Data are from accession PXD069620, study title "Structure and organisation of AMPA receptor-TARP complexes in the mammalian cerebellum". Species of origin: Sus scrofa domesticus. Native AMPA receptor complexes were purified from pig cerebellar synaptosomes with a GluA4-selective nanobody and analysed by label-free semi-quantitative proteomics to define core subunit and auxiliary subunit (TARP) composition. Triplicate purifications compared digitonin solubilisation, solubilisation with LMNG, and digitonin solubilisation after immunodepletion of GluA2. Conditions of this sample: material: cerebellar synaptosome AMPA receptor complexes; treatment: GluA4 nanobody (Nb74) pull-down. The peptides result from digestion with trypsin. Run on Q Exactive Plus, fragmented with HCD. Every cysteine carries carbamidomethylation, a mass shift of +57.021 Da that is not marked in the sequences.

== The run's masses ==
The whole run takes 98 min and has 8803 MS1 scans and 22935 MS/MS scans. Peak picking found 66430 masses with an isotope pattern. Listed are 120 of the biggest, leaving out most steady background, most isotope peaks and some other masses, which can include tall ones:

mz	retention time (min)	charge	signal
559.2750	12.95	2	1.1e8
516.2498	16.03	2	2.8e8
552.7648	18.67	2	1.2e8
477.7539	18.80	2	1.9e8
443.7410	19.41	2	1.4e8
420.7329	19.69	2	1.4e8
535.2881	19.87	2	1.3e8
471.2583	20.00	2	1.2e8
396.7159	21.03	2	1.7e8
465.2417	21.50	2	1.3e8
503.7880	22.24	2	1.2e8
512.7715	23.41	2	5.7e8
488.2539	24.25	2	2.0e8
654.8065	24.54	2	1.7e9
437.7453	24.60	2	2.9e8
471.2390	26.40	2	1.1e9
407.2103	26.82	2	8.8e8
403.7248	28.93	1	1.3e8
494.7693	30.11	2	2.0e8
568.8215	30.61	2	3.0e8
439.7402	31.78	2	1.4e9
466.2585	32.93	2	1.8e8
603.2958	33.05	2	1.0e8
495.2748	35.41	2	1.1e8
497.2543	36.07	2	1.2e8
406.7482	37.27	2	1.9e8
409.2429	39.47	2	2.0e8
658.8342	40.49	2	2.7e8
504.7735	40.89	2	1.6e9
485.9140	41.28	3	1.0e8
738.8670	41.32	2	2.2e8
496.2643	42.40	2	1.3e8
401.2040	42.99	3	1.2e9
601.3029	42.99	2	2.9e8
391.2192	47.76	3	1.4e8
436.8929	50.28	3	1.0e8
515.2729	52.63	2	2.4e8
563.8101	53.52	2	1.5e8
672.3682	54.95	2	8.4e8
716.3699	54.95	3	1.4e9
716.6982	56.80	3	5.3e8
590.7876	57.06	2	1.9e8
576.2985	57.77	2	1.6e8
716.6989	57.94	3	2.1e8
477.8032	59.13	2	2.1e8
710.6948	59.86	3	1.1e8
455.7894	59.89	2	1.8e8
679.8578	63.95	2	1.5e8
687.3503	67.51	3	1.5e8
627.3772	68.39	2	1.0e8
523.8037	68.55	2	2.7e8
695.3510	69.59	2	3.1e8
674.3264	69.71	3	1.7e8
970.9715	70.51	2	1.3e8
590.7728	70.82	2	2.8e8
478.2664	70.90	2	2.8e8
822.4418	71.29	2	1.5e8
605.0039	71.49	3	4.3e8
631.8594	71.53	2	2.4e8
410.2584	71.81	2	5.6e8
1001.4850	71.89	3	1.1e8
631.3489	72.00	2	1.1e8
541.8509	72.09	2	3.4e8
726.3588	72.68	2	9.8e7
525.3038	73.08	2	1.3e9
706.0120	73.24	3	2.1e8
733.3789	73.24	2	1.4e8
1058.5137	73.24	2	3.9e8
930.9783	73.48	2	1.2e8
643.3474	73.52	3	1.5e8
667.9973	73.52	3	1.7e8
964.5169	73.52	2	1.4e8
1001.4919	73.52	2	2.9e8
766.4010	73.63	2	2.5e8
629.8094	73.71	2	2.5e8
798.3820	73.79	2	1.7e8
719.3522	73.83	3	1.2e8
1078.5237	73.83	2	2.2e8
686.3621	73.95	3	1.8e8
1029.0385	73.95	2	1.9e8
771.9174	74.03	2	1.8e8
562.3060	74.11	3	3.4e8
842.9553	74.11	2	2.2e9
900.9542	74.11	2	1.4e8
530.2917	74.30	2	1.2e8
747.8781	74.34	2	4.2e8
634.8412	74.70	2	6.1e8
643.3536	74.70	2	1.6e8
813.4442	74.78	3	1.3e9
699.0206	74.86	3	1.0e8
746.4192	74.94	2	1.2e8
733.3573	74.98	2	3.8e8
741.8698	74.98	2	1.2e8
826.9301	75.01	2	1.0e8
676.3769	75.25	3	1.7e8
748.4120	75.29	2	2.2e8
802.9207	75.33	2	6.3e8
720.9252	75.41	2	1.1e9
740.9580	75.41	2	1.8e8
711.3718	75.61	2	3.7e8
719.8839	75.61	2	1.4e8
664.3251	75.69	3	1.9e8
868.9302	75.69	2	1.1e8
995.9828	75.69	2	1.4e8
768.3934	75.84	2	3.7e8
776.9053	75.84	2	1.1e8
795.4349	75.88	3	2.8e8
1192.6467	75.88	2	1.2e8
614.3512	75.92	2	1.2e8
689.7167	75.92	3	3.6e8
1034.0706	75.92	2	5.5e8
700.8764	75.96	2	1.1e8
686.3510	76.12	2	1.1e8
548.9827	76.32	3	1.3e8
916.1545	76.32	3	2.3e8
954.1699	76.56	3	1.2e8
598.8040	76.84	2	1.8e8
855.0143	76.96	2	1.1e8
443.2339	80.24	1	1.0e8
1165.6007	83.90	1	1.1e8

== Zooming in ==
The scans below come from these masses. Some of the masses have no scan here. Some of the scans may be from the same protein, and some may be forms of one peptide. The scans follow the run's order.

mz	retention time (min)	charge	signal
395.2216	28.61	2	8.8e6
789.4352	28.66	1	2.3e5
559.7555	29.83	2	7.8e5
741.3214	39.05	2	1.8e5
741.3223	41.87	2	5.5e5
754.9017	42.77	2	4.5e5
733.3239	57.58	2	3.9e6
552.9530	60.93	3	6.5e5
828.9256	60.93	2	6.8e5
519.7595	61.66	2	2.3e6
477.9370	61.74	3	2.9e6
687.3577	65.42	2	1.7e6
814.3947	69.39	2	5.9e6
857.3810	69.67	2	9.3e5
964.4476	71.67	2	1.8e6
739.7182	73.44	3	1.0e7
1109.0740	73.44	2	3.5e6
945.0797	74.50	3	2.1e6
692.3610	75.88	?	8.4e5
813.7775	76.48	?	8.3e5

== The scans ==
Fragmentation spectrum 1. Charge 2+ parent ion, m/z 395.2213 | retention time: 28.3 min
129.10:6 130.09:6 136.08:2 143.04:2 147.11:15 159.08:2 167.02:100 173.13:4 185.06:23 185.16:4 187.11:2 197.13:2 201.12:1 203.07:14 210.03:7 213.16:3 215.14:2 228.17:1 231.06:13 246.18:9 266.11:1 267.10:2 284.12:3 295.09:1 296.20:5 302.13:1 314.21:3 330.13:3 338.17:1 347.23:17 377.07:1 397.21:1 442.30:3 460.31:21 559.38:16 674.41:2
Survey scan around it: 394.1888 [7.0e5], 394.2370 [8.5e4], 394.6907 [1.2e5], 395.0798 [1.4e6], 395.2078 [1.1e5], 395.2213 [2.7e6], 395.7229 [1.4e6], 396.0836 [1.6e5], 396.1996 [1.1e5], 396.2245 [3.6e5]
Peak assignments:
m/z 147.11: y1 +K
m/z 246.18: y2 +V
m/z 347.23: y3 +T
m/z 460.31: y4 +I
m/z 559.38: y5 +V
m/z 674.41: y6 +D
m/z 231.06: b2 +DD
m/z 330.13: b3 +V
m/z 129.10: y1-H2O
m/z 130.09: y1-NH3
m/z 228.17: y2-H2O
m/z 442.30: y4-H2O
m/z 203.07: a2
m/z 302.13: a3
m/z 173.13: internal TV-CO
m/z 185.16: internal VI-CO
m/z 197.13: internal IT-H2O
m/z 201.12: internal TV
m/z 213.16: internal VI
m/z 215.14: internal IT
m/z 296.20: internal VIT-H2O
m/z 314.21: internal VIT
Leading candidate: DDVITVK
How sure: confident
Alternatives: none
Source protein: Dihydrolipoyllysine-residue succinyltransferase component of 2-oxoglutarate dehydrogenase complex, mitochondrial (DLST, Q9N0F1)

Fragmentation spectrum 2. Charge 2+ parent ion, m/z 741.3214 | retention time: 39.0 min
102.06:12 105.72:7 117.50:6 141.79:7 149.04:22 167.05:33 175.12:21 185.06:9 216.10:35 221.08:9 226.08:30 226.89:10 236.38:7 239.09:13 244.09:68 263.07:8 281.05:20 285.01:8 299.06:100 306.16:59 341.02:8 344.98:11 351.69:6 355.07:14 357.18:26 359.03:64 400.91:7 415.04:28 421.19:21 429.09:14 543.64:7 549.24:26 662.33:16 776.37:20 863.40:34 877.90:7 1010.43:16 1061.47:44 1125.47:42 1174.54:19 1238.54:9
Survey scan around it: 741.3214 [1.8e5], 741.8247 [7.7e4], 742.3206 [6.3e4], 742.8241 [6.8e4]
Peak assignments:
m/z 175.12: y1 +R
m/z 306.16: y2 +M
m/z 421.19: y3 +D
m/z 549.24: y4 +Q
m/z 662.33: y5 +I
m/z 776.37: y6 +N
m/z 863.40: y7 +S
m/z 1010.43: y8 +M[+15.9949]
m/z 1125.47: y9 +D
m/z 1238.54: y10 +I
m/z 244.09: b2 +NE
m/z 357.18: b3 +I
m/z 1061.47: b9
m/z 1174.54: y10-CH4SO
m/z 226.08: b2-H2O
m/z 216.10: a2
m/z 263.07: internal DM[+15.9949]
m/z 102.06: imm(E)
Leading candidate: NEIDM[+15.9949]SNIQDMR
How sure: confident
Alternatives: none
Source protein: Dihydrolipoyllysine-residue succinyltransferase component of 2-oxoglutarate dehydrogenase complex, mitochondrial (DLST, Q9N0F1)

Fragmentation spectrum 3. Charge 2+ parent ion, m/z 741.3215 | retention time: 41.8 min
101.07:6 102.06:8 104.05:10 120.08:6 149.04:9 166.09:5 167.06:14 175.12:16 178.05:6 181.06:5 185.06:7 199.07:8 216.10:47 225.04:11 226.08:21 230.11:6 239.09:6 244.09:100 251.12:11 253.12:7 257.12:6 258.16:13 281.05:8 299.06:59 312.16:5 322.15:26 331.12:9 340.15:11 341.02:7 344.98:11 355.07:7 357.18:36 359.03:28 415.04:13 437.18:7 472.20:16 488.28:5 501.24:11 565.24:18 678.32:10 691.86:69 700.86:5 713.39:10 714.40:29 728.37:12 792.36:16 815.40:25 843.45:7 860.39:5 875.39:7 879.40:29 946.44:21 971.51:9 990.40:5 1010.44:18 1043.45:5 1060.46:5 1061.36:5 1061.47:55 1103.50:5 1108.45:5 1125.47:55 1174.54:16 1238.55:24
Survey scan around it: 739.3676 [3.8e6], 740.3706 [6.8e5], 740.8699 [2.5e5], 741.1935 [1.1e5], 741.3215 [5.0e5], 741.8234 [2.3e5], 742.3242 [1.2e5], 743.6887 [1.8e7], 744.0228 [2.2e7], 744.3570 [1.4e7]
The same precursor as scan 2, but 3 min later. A modification may sit on another residue here, which would move the fragments between the two sites. Shared peaks include scan 2's b2, b3, y1, y8, y9 and y10.
Peak assignments:
m/z 175.12: y1 +R
m/z 322.15: y2 +M[+15.9949]
m/z 437.18: y3 +D
m/z 565.24: y4 +Q
m/z 678.32: y5 +I
m/z 792.36: y6 +N
m/z 879.40: y7 +S
m/z 1010.44: y8 +M
m/z 1125.47: y9 +D
m/z 1238.55: y10 +I
m/z 244.09: b2 +NE
m/z 357.18: b3 +I
m/z 472.20: b4 +D
m/z 258.16: y2-CH4SO
m/z 501.24: y4-CH4SO
m/z 728.37: y6-CH4SO
m/z 815.40: y7-CH4SO
m/z 946.44: y8-CH4SO
m/z 1061.47: y9-CH4SO
m/z 1174.54: y10-CH4SO
m/z 226.08: b2-H2O
m/z 340.15: b3-NH3
m/z 216.10: a2
m/z 101.07: imm(Q)
m/z 102.06: imm(E)
m/z 104.05: imm(M)
Leading candidate: NEIDMSNIQDM[+15.9949]R
How sure: confident
Alternatives: none
Source protein: Dihydrolipoyllysine-residue succinyltransferase component of 2-oxoglutarate dehydrogenase complex, mitochondrial (DLST, Q9N0F1)

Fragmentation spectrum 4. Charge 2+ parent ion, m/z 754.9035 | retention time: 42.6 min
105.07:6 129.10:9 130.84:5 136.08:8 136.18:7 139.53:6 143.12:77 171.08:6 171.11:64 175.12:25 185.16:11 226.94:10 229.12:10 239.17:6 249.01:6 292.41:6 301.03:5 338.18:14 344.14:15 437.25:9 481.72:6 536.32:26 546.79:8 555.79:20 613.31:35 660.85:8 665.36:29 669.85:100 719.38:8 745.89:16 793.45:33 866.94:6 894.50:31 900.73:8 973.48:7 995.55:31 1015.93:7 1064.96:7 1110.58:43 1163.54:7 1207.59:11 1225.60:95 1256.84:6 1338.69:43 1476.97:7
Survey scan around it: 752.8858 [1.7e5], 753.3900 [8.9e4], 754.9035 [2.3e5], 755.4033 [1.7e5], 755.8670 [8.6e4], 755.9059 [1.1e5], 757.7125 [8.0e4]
Peak assignments:
m/z 175.12: y1 +R
m/z 338.18: y2 +Y
m/z 437.25: y3 +V
m/z 536.32: y4 +V
m/z 665.36: y5 +E
m/z 793.45: y6 +K
m/z 894.50: y7 +T
m/z 995.55: y8 +T
m/z 1110.58: y9 +D
m/z 555.79: y9++
m/z 1225.60: y10 +D
m/z 613.31: y10++
m/z 1338.69: y11 +I
m/z 669.85: y11++
m/z 719.38: y12++ +V
m/z 171.11: b2 +AV
m/z 973.48: b9
m/z 546.79: y9-H2O++
m/z 1207.59: y10-H2O
m/z 660.85: y11-H2O++
m/z 143.12: a2
m/z 745.89: precursor-H2O++
m/z 229.12: internal ID
m/z 344.14: internal IDD
m/z 136.08: imm(Y)
Leading candidate: AVIDDTTKEVVYR
How sure: confident
Alternatives: none
Source protein: Dihydrolipoyllysine-residue succinyltransferase component of 2-oxoglutarate dehydrogenase complex, mitochondrial (DLST, Q9N0F1)

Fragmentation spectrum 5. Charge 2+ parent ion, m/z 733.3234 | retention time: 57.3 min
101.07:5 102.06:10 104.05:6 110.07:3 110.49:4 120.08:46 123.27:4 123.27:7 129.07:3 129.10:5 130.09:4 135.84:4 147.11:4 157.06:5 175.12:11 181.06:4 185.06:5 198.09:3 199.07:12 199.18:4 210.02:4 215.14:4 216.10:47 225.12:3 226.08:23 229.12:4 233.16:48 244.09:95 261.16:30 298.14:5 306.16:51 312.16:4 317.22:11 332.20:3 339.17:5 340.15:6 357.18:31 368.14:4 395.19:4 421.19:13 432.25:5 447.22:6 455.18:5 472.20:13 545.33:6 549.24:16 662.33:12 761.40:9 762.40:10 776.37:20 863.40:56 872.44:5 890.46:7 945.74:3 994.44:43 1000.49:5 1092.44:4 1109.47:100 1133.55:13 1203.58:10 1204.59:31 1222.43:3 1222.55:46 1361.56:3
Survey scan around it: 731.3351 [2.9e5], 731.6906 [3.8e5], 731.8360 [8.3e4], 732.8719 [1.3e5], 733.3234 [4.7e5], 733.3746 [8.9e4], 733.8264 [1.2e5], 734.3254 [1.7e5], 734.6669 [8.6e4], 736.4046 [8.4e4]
Against scan 2, the neutral mass is about 16.00 Da lighter. Recurring here: scan 2's b3, y1, y2, y3, y4, y5, y6 and y7. Moved by the same mass: scan 2's y8 to 994.44, y9 to 1109.47, y10 to 1222.55.
Peak assignments:
m/z 175.12: y1 +R
m/z 306.16: y2 +M
m/z 421.19: y3 +D
m/z 549.24: y4 +Q
m/z 662.33: y5 +I
m/z 776.37: y6 +N
m/z 863.40: y7 +S
m/z 994.44: y8 +M
m/z 1109.47: y9 +D
m/z 1222.55: y10 +I
m/z 244.09: b2 +NE
m/z 357.18: b3 +I
m/z 472.20: b4 +D
m/z 1092.44: y9-NH3
m/z 226.08: b2-H2O
m/z 339.17: b3-H2O
m/z 340.15: b3-NH3
m/z 455.18: b4-NH3
m/z 216.10: a2
m/z 229.12: internal ID
m/z 101.07: imm(Q)
m/z 102.06: imm(E)
m/z 104.05: imm(M)
Leading candidate: NEIDMSNIQDMR
How sure: confident
Alternatives: none
Source protein: Dihydrolipoyllysine-residue succinyltransferase component of 2-oxoglutarate dehydrogenase complex, mitochondrial (DLST, Q9N0F1)

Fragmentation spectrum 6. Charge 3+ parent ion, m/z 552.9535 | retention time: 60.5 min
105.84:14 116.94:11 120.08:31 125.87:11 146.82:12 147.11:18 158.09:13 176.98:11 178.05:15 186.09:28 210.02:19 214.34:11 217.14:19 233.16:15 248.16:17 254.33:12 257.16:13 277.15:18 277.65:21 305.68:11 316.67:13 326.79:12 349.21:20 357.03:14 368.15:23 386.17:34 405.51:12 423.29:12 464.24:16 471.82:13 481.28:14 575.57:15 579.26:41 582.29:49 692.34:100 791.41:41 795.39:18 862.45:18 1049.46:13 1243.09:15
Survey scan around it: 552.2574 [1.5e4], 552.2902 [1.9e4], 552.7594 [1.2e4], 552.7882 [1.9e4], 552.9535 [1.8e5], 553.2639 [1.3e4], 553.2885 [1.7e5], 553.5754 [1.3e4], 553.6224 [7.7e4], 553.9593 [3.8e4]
Peak assignments:
m/z 147.11: y1 +K
m/z 248.16: y2 +T
m/z 349.21: y3 +T
m/z 464.24: y4 +D
m/z 579.26: y5 +D
m/z 692.34: y6 +I
m/z 791.41: y7 +V
m/z 862.45: y8 +A
m/z 386.17: b3 +QEQ
m/z 582.29: b5 +PV
m/z 795.39: b7 +VN
m/z 368.15: b3-H2O
m/z 158.09: internal NA-CO
m/z 186.09: internal NA
m/z 481.28: internal PVVNA
Leading candidate: QEQPVVNAVIDDTTK
How sure: confident
Alternatives: none
Source protein: Dihydrolipoyllysine-residue succinyltransferase component of 2-oxoglutarate dehydrogenase complex, mitochondrial (DLST, Q9N0F1)

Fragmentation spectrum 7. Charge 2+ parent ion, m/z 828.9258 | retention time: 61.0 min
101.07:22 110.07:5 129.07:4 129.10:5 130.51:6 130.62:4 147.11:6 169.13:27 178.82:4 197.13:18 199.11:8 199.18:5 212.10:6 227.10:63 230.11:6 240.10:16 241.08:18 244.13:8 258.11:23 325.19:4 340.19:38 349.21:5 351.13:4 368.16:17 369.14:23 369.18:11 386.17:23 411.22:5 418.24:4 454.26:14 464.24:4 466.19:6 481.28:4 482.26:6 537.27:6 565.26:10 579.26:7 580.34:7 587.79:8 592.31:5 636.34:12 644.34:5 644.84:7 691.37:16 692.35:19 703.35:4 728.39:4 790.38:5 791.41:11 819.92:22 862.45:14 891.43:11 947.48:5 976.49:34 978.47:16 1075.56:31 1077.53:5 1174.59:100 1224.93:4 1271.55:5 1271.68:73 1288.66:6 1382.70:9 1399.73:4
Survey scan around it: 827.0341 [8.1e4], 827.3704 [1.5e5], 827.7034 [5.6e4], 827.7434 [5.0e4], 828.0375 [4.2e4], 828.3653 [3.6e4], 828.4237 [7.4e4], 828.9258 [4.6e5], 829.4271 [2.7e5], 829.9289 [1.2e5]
The same neutral mass as scan 6, at another charge and at about the same time. Recurring here: that scan's b3, y1, y3, y4, y5, y6, y7 and y8.
Peak assignments:
m/z 147.11: y1 +K
m/z 349.21: y3 +TT
m/z 464.24: y4 +D
m/z 579.26: y5 +D
m/z 692.35: y6 +I
m/z 791.41: y7 +V
m/z 862.45: y8 +A
m/z 976.49: y9 +N
m/z 1075.56: y10 +V
m/z 1271.68: y12 +PV
m/z 636.34: y12++
m/z 1399.73: y13 +Q
m/z 258.11: b2 +QE
m/z 386.17: b3 +Q
m/z 129.10: y1-H2O
m/z 1382.70: y13-NH3
m/z 691.37: y13-H2O++
m/z 240.10: b2-H2O
m/z 241.08: b2-NH3
m/z 368.16: b3-H2O
m/z 369.14: b3-NH3
m/z 466.19: b4-NH3
m/z 565.26: b5-NH3
m/z 947.48: b9-H2O
m/z 101.07: a1
m/z 230.11: a2
m/z 819.92: precursor-H2O++
m/z 169.13: internal PV-CO
m/z 197.13: internal PV
m/z 325.19: internal QPV
m/z 481.28: internal PVVNA
m/z 580.34: internal PVVNAV
Leading candidate: QEQPVVNAVIDDTTK
How sure: confident
Alternatives: none
Source protein: Dihydrolipoyllysine-residue succinyltransferase component of 2-oxoglutarate dehydrogenase complex, mitochondrial (DLST, Q9N0F1)

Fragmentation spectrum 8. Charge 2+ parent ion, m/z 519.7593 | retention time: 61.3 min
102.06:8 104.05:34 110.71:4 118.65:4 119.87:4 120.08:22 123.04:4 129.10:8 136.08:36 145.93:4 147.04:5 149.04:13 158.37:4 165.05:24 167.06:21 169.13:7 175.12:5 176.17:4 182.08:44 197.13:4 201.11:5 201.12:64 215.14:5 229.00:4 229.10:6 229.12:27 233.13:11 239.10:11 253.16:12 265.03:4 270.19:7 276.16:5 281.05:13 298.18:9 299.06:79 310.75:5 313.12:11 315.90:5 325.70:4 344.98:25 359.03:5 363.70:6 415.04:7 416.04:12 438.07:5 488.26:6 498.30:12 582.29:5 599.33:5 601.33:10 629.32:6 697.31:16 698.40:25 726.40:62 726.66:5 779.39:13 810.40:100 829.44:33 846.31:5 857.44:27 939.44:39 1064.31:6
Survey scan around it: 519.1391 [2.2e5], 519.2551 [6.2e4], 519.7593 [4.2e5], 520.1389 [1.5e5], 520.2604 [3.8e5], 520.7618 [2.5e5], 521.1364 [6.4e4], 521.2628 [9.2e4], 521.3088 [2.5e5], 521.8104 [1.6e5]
Peak assignments:
m/z 182.08: y1 +Y
m/z 313.12: y2 +M
m/z 697.31: y5 +RPM
m/z 810.40: y6 +I
m/z 939.44: y7 +E
m/z 229.12: b2 +VE
m/z 498.30: b4 +IR
m/z 298.18: b5++ +P
m/z 726.40: b6 +M
m/z 363.70: b6++
m/z 857.44: b7 +M
m/z 201.12: a2
m/z 698.40: a6
m/z 829.44: a7
m/z 201.11: internal PM-CO
m/z 229.10: internal PM
m/z 270.19: internal IR
m/z 102.06: imm(E)
m/z 104.05: imm(M)
m/z 136.08: imm(Y)
Leading candidate: VEIRPMMY
How sure: confident
Alternatives: none
Source protein: Dihydrolipoyllysine-residue succinyltransferase component of 2-oxoglutarate dehydrogenase complex, mitochondrial (DLST, Q9N0F1)

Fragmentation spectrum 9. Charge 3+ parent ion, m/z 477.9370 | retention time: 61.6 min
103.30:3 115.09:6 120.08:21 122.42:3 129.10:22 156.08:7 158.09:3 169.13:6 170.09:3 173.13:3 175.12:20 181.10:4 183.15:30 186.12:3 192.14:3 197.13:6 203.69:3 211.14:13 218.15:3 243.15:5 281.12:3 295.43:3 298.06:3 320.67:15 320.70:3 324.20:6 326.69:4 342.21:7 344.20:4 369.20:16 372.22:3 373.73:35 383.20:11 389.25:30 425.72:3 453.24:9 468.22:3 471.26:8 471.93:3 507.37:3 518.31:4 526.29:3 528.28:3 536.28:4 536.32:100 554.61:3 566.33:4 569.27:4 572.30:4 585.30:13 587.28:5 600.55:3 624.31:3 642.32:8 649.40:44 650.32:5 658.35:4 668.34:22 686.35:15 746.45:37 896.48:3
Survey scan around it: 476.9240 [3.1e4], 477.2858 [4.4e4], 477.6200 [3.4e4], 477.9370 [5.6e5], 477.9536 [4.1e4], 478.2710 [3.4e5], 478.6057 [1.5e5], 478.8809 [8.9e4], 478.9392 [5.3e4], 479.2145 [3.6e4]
Peak assignments:
m/z 175.12: y1 +R
m/z 389.25: y3 +TL
m/z 536.32: y4 +F
m/z 649.40: y5 +L
m/z 746.45: y6 +P
m/z 373.73: y6++
m/z 243.15: b3 +GGK
m/z 342.21: b4 +V
m/z 471.26: b5 +E
m/z 528.28: b6 +G
m/z 585.30: b7 +G
m/z 686.35: b8 +T
m/z 896.48: b10 +PL
m/z 158.09: y1-NH3
m/z 372.22: y3-NH3
m/z 186.12: y3-H2O++
m/z 518.31: y4-H2O
m/z 324.20: b4-H2O
m/z 453.24: b5-H2O
m/z 668.34: b8-H2O
m/z 383.20: b9-H2O++
m/z 658.35: a8
m/z 471.93: precursor-H2O+++
m/z 183.15: internal PL-CO
m/z 211.14: internal PL
m/z 120.08: imm(F)
Leading candidate: GGKVEGGTPLFTLR
How sure: confident
Alternatives: none
Source protein: Dihydrolipoyllysine-residue succinyltransferase component of 2-oxoglutarate dehydrogenase complex, mitochondrial (DLST, Q9N0F1)

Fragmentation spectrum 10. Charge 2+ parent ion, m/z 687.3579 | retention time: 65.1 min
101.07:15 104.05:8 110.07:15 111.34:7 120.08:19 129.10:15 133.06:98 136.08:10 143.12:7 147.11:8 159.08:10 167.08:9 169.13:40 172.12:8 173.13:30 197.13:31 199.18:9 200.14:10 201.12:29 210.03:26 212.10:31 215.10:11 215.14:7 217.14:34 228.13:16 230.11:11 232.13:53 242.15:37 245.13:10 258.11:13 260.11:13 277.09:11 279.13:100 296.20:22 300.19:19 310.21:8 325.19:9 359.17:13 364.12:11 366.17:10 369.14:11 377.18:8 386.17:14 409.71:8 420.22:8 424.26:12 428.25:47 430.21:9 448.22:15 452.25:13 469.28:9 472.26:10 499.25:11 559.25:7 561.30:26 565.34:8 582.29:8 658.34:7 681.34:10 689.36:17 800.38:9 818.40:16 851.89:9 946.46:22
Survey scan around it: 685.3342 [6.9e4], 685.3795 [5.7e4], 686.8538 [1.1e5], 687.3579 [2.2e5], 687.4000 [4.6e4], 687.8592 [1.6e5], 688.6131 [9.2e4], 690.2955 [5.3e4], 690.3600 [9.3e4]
Peak assignments:
m/z 133.06: y1 +N
m/z 232.13: y2 +V
m/z 428.25: y4 +PV
m/z 159.08: b2 +AS
m/z 230.11: b3 +A
m/z 377.18: b4 +F
m/z 448.22: b5 +A
m/z 561.30: b6 +L
m/z 689.36: b7 +Q
m/z 818.40: b8 +E
m/z 946.46: b9 +Q
m/z 215.10: y2-NH3
m/z 212.10: b3-H2O
m/z 359.17: b4-H2O
m/z 430.21: b5-H2O
m/z 420.22: a5
m/z 296.20: internal PVV
m/z 325.19: internal QPV
m/z 386.17: internal QEQ
m/z 424.26: internal QPVV
m/z 499.25: internal LQEQ
m/z 101.07: imm(Q)
m/z 120.08: imm(F)
Leading candidate: ASAFALQEQPVVN
How sure: confident
Alternatives: none
Source protein: Dihydrolipoyllysine-residue succinyltransferase component of 2-oxoglutarate dehydrogenase complex, mitochondrial (DLST, Q9N0F1)

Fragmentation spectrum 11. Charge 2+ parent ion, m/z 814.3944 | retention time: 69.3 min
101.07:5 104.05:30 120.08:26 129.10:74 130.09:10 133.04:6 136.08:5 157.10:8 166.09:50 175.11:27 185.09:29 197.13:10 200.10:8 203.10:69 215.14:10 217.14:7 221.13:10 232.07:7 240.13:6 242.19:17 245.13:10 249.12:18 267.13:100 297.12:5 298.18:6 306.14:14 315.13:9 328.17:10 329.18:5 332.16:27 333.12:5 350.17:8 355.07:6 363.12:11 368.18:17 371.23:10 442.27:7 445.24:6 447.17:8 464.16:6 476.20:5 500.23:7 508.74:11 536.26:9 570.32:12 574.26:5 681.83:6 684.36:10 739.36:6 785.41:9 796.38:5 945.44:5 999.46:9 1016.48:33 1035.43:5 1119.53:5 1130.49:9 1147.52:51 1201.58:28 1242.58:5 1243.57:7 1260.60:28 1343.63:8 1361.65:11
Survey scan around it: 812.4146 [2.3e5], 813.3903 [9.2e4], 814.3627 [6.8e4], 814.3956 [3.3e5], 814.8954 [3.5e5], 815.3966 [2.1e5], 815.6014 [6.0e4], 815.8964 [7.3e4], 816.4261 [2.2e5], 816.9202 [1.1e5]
Peak assignments:
m/z 166.09: y1 +F
m/z 267.13: y2 +T
m/z 368.18: y3 +T
m/z 242.19: b2 +LK
m/z 371.23: b3 +E
m/z 442.27: b4 +A
m/z 570.32: b5 +Q
m/z 684.36: b6 +N
m/z 785.41: b7 +T
m/z 945.44: b8 +C
m/z 1016.48: b9 +A
m/z 508.74: b9++
m/z 1147.52: b10 +M
m/z 574.26: b10++
m/z 1260.60: b11 +L
m/z 1361.65: b12 +T
m/z 249.12: y2-H2O
m/z 350.17: y3-H2O
m/z 999.46: b9-NH3
m/z 500.23: b9-NH3++
m/z 1130.49: b10-NH3
m/z 1242.58: b11-H2O
m/z 1243.57: b11-NH3
m/z 1343.63: b12-H2O
m/z 1119.53: a10
m/z 175.11: internal TT-CO
m/z 185.09: internal TT-H2O
m/z 197.13: internal LT-H2O
m/z 200.10: internal AQ
m/z 203.10: internal TT
m/z 215.14: internal LT
m/z 217.14: internal ML-CO
m/z 232.07: internal CA
m/z 245.13: internal ML
m/z 329.18: internal KEA
m/z 333.12: internal TCA
m/z 363.12: internal CAM
m/z 447.17: internal NTCA
m/z 464.16: internal TCAM
m/z 476.20: internal CAML
m/z 101.07: imm(Q)
m/z 104.05: imm(M)
m/z 120.08: imm(F)
m/z 133.04: imm(C(cam))
Leading candidate: LKEAQNTCAMLTTF
How sure: confident
Alternatives: none
Source protein: Dihydrolipoyllysine-residue succinyltransferase component of 2-oxoglutarate dehydrogenase complex, mitochondrial (DLST, Q9N0F1)

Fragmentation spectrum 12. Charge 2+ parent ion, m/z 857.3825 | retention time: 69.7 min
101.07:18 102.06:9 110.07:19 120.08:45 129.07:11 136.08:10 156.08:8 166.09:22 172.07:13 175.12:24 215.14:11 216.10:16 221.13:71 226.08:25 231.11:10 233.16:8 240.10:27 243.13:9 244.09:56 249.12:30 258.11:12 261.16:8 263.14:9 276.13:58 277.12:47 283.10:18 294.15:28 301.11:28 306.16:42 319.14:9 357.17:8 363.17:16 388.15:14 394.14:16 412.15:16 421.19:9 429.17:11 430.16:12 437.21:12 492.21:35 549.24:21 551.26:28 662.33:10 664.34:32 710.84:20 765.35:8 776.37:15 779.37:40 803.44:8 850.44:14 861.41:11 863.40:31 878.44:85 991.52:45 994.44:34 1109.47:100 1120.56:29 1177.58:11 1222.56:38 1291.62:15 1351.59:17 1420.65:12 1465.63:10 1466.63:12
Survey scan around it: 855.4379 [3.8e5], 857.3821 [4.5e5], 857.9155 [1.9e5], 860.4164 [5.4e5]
Compared with scan 5, the neutral mass is about 248.12 Da heavier. Recurring here: scan 5's y3, y4, y5, y6, y7, y8, y9 and y10. Shifted by that mass: scan 5's b2 to 492.21 (b4 here).
Peak assignments:
m/z 175.12: y1 +R
m/z 306.16: y2 +M
m/z 421.19: y3 +D
m/z 549.24: y4 +Q
m/z 662.33: y5 +I
m/z 776.37: y6 +N
m/z 863.40: y7 +S
m/z 994.44: y8 +M
m/z 1109.47: y9 +D
m/z 1222.56: y10 +I
m/z 1351.59: y11 +E
m/z 1465.63: y12 +N
m/z 249.12: b2 +TF
m/z 363.17: b3 +N
m/z 492.21: b4 +E
m/z 231.11: b2-H2O
m/z 221.13: a2
m/z 357.17: internal NEI
m/z 101.07: imm(Q)
m/z 102.06: imm(E)
m/z 120.08: imm(F)
m/z 1466.63: y12 iso1
Leading candidate: TFNEIDMSNIQDMR
How sure: confident
Alternatives: none
Source protein: Dihydrolipoyllysine-residue succinyltransferase component of 2-oxoglutarate dehydrogenase complex, mitochondrial (DLST, Q9N0F1)

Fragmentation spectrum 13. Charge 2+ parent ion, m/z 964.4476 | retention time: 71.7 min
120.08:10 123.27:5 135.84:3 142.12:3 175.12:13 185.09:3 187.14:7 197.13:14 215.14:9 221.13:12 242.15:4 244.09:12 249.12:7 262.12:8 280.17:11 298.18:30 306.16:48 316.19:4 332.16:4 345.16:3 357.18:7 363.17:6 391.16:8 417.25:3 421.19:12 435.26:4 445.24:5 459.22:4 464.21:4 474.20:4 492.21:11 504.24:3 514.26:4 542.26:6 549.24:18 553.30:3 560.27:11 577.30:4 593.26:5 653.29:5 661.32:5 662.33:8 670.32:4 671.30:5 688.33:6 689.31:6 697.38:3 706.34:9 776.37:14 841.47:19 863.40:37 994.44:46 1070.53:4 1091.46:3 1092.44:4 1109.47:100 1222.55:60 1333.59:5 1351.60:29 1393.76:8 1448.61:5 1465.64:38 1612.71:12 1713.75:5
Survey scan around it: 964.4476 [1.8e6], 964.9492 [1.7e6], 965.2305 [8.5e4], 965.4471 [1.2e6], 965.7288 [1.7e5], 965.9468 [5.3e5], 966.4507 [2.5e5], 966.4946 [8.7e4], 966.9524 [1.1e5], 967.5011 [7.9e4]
Relative to scan 12, the neutral mass is about 214.13 Da heavier. Recurring here: scan 12's y5, y6, y7, y8, y9, y10, y11 and y12. Shifted by that mass: that scan's b3 to 577.30 (b5 here), b4 to 706.34 (b6 here).
Peak assignments:
m/z 175.12: y1 +R
m/z 306.16: y2 +M
m/z 421.19: y3 +D
m/z 549.24: y4 +Q
m/z 662.33: y5 +I
m/z 776.37: y6 +N
m/z 863.40: y7 +S
m/z 994.44: y8 +M
m/z 1109.47: y9 +D
m/z 1222.55: y10 +I
m/z 1351.60: y11 +E
m/z 1465.64: y12 +N
m/z 1612.71: y13 +F
m/z 1713.75: y14 +T
m/z 215.14: b2 +LT
m/z 316.19: b3 +T
m/z 577.30: b5 +FN
m/z 706.34: b6 +E
m/z 1091.46: y9-H2O
m/z 1092.44: y9-NH3
m/z 1333.59: y11-H2O
m/z 1448.61: y12-NH3
m/z 197.13: b2-H2O
m/z 298.18: b3-H2O
m/z 445.24: b4-H2O
m/z 560.27: b5-NH3
m/z 688.33: b6-H2O
m/z 689.31: b6-NH3
m/z 187.14: a2
m/z 221.13: internal TF-CO
m/z 242.15: internal IQ
m/z 244.09: internal NE
m/z 249.12: internal TF
m/z 262.12: internal FN
m/z 345.16: internal TFN-H2O
m/z 357.18: internal NEI
m/z 363.17: internal TFN
m/z 391.16: internal FNE
m/z 464.21: internal TTFN
m/z 492.21: internal TFNE
m/z 504.24: internal FNEI
m/z 120.08: imm(F)
Leading candidate: LTTFNEIDMSNIQDMR
How sure: confident
Alternatives: none
Source protein: Dihydrolipoyllysine-residue succinyltransferase component of 2-oxoglutarate dehydrogenase complex, mitochondrial (DLST, Q9N0F1)

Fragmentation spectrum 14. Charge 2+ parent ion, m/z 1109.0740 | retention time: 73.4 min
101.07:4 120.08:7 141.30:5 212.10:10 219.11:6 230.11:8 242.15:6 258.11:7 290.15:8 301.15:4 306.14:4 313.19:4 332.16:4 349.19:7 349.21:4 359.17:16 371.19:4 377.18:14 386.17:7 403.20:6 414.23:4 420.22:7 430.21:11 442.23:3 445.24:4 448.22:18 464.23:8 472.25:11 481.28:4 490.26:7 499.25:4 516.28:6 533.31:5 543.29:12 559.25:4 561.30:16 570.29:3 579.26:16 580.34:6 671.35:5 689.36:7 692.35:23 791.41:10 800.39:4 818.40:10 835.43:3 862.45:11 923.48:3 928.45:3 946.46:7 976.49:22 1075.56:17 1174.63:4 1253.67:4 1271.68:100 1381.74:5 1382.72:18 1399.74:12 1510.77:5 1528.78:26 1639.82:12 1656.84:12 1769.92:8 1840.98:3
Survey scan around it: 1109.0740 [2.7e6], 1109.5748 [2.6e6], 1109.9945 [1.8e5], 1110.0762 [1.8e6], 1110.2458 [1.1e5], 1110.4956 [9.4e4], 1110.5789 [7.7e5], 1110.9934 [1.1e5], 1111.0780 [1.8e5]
Compared with scan 6, the neutral mass is about 560.29 Da heavier. Shared peaks include scan 6's y3, y4, y5, y6, y7 and y8. Shifted by that mass: that scan's b3 to 946.46 (b9 here).
Peak assignments:
m/z 349.21: y3 +TTK
m/z 464.23: y4 +D
m/z 579.26: y5 +D
m/z 692.35: y6 +I
m/z 791.41: y7 +V
m/z 862.45: y8 +A
m/z 976.49: y9 +N
m/z 1075.56: y10 +V
m/z 1174.63: y11 +V
m/z 1271.68: y12 +P
m/z 1399.74: y13 +Q
m/z 1528.78: y14 +E
m/z 1656.84: y15 +Q
m/z 1769.92: y16 +L
m/z 1840.98: y17 +A
m/z 230.11: b3 +ASA
m/z 377.18: b4 +F
m/z 448.22: b5 +A
m/z 561.30: b6 +L
m/z 689.36: b7 +Q
m/z 818.40: b8 +E
m/z 946.46: b9 +Q
m/z 1253.67: y12-H2O
m/z 1381.74: y13-H2O
m/z 1382.72: y13-NH3
m/z 1510.77: y14-H2O
m/z 1639.82: y15-NH3
m/z 212.10: b3-H2O
m/z 359.17: b4-H2O
m/z 430.21: b5-H2O
m/z 543.29: b6-H2O
m/z 671.35: b7-H2O
m/z 800.39: b8-H2O
m/z 928.45: b9-H2O
m/z 349.19: a4
m/z 420.22: a5
m/z 533.31: a6
m/z 219.11: internal AF
m/z 242.15: internal LQ
m/z 258.11: internal QE
m/z 290.15: internal AFA
m/z 306.14: internal SAF
m/z 313.19: internal ALQ
m/z 371.19: internal LQE
m/z 386.17: internal QEQ
m/z 442.23: internal ALQE
m/z 481.28: internal PVVNA
m/z 499.25: internal LQEQ
m/z 580.34: internal PVVNAV
m/z 101.07: imm(Q)
m/z 120.08: imm(F)
Leading candidate: ASAFALQEQPVVNAVIDDTTK
How sure: confident
Alternatives: none
Source protein: Dihydrolipoyllysine-residue succinyltransferase component of 2-oxoglutarate dehydrogenase complex, mitochondrial (DLST, Q9N0F1)

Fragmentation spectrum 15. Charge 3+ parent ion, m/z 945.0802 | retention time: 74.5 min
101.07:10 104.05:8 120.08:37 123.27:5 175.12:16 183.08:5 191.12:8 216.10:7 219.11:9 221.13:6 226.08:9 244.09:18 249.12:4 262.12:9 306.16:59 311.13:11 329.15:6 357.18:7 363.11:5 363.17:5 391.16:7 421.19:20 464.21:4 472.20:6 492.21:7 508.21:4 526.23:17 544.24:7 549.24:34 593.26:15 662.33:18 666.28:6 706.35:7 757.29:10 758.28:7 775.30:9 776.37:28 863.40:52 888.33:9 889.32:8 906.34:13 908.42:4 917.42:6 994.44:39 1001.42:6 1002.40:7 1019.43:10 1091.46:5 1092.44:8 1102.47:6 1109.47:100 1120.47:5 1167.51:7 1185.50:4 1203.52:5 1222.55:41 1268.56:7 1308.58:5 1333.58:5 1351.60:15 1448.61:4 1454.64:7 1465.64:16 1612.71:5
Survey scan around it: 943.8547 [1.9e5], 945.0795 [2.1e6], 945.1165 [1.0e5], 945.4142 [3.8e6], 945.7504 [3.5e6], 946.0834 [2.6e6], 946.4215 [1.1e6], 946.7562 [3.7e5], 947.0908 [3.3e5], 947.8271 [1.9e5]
Against scan 13, the neutral mass is about 905.34 Da heavier. Shared peaks include that scan's y6, y7, y8, y9, y10, y11, y12 and y13. Shifted by that mass: that scan's b2 to 1120.47 (b10 here).
Peak assignments:
m/z 175.12: y1 +R
m/z 306.16: y2 +M
m/z 421.19: y3 +D
m/z 549.24: y4 +Q
m/z 662.33: y5 +I
m/z 776.37: y6 +N
m/z 863.40: y7 +S
m/z 994.44: y8 +M
m/z 1109.47: y9 +D
m/z 1222.55: y10 +I
m/z 1351.60: y11 +E
m/z 1465.64: y12 +N
m/z 1612.71: y13 +F
m/z 329.15: b3 +EAQ
m/z 544.24: b5 +NT
m/z 775.30: b7 +CA
m/z 906.34: b8 +M
m/z 1019.43: b9 +L
m/z 1120.47: b10 +T
m/z 1091.46: y9-H2O
m/z 1092.44: y9-NH3
m/z 1333.58: y11-H2O
m/z 1448.61: y12-NH3
m/z 183.08: b2-H2O
m/z 311.13: b3-H2O
m/z 526.23: b5-H2O
m/z 757.29: b7-H2O
m/z 758.28: b7-NH3
m/z 888.33: b8-H2O
m/z 889.32: b8-NH3
m/z 1001.42: b9-H2O
m/z 1002.40: b9-NH3
m/z 1102.47: b10-H2O
m/z 1203.52: b11-H2O
m/z 216.10: internal NT
m/z 221.13: internal TF-CO
m/z 226.08: internal NE-H2O
m/z 244.09: internal NE
m/z 249.12: internal TF
m/z 262.12: internal FN
m/z 357.18: internal NEI
m/z 363.11: internal CAM
m/z 363.17: internal TFN
m/z 391.16: internal FNE
m/z 464.21: internal TTFN
m/z 472.20: internal NEID
m/z 492.21: internal TFNE
m/z 101.07: imm(Q)
m/z 104.05: imm(M)
m/z 120.08: imm(F)
Leading candidate: EAQNTCAMLTTFNEIDMSNIQDMR
How sure: confident
Alternatives: none
Source protein: Dihydrolipoyllysine-residue succinyltransferase component of 2-oxoglutarate dehydrogenase complex, mitochondrial (DLST, Q9N0F1)

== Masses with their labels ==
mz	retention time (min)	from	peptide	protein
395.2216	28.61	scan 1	DDVITVK	DLST
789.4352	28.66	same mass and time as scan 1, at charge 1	DDVITVK	DLST
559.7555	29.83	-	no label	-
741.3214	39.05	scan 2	NEIDM[+15.9949]SNIQDMR	DLST
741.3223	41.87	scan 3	NEIDMSNIQDM[+15.9949]R	DLST
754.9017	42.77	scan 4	AVIDDTTKEVVYR	DLST
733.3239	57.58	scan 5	NEIDMSNIQDMR	DLST
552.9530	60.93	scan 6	QEQPVVNAVIDDTTK	DLST
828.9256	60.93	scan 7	QEQPVVNAVIDDTTK	DLST
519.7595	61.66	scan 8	VEIRPMMY	DLST
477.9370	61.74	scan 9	GGKVEGGTPLFTLR	DLST
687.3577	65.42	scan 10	ASAFALQEQPVVN	DLST
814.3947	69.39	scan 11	LKEAQNTCAMLTTF	DLST
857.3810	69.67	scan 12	TFNEIDMSNIQDMR	DLST
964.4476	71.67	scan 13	LTTFNEIDMSNIQDMR	DLST
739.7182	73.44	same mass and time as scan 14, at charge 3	ASAFALQEQPVVNAVIDDTTK	DLST
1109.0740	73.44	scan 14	ASAFALQEQPVVNAVIDDTTK	DLST
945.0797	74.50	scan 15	EAQNTCAMLTTFNEIDMSNIQDMR	DLST
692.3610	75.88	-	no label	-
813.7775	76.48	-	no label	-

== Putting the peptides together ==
- Scans 1, 2, 3, 4, 5, 6, 7, 8, 9, 10, 11, 12, 13, 14 and 15: 12 peptides of Dihydrolipoyllysine-residue succinyltransferase component of 2-oxoglutarate dehydrogenase complex, mitochondrial (DLST, Q9N0F1). These scans cover residues 69-75, 132-145, 240-265, 289-314 and 412-419 of its 455 residues.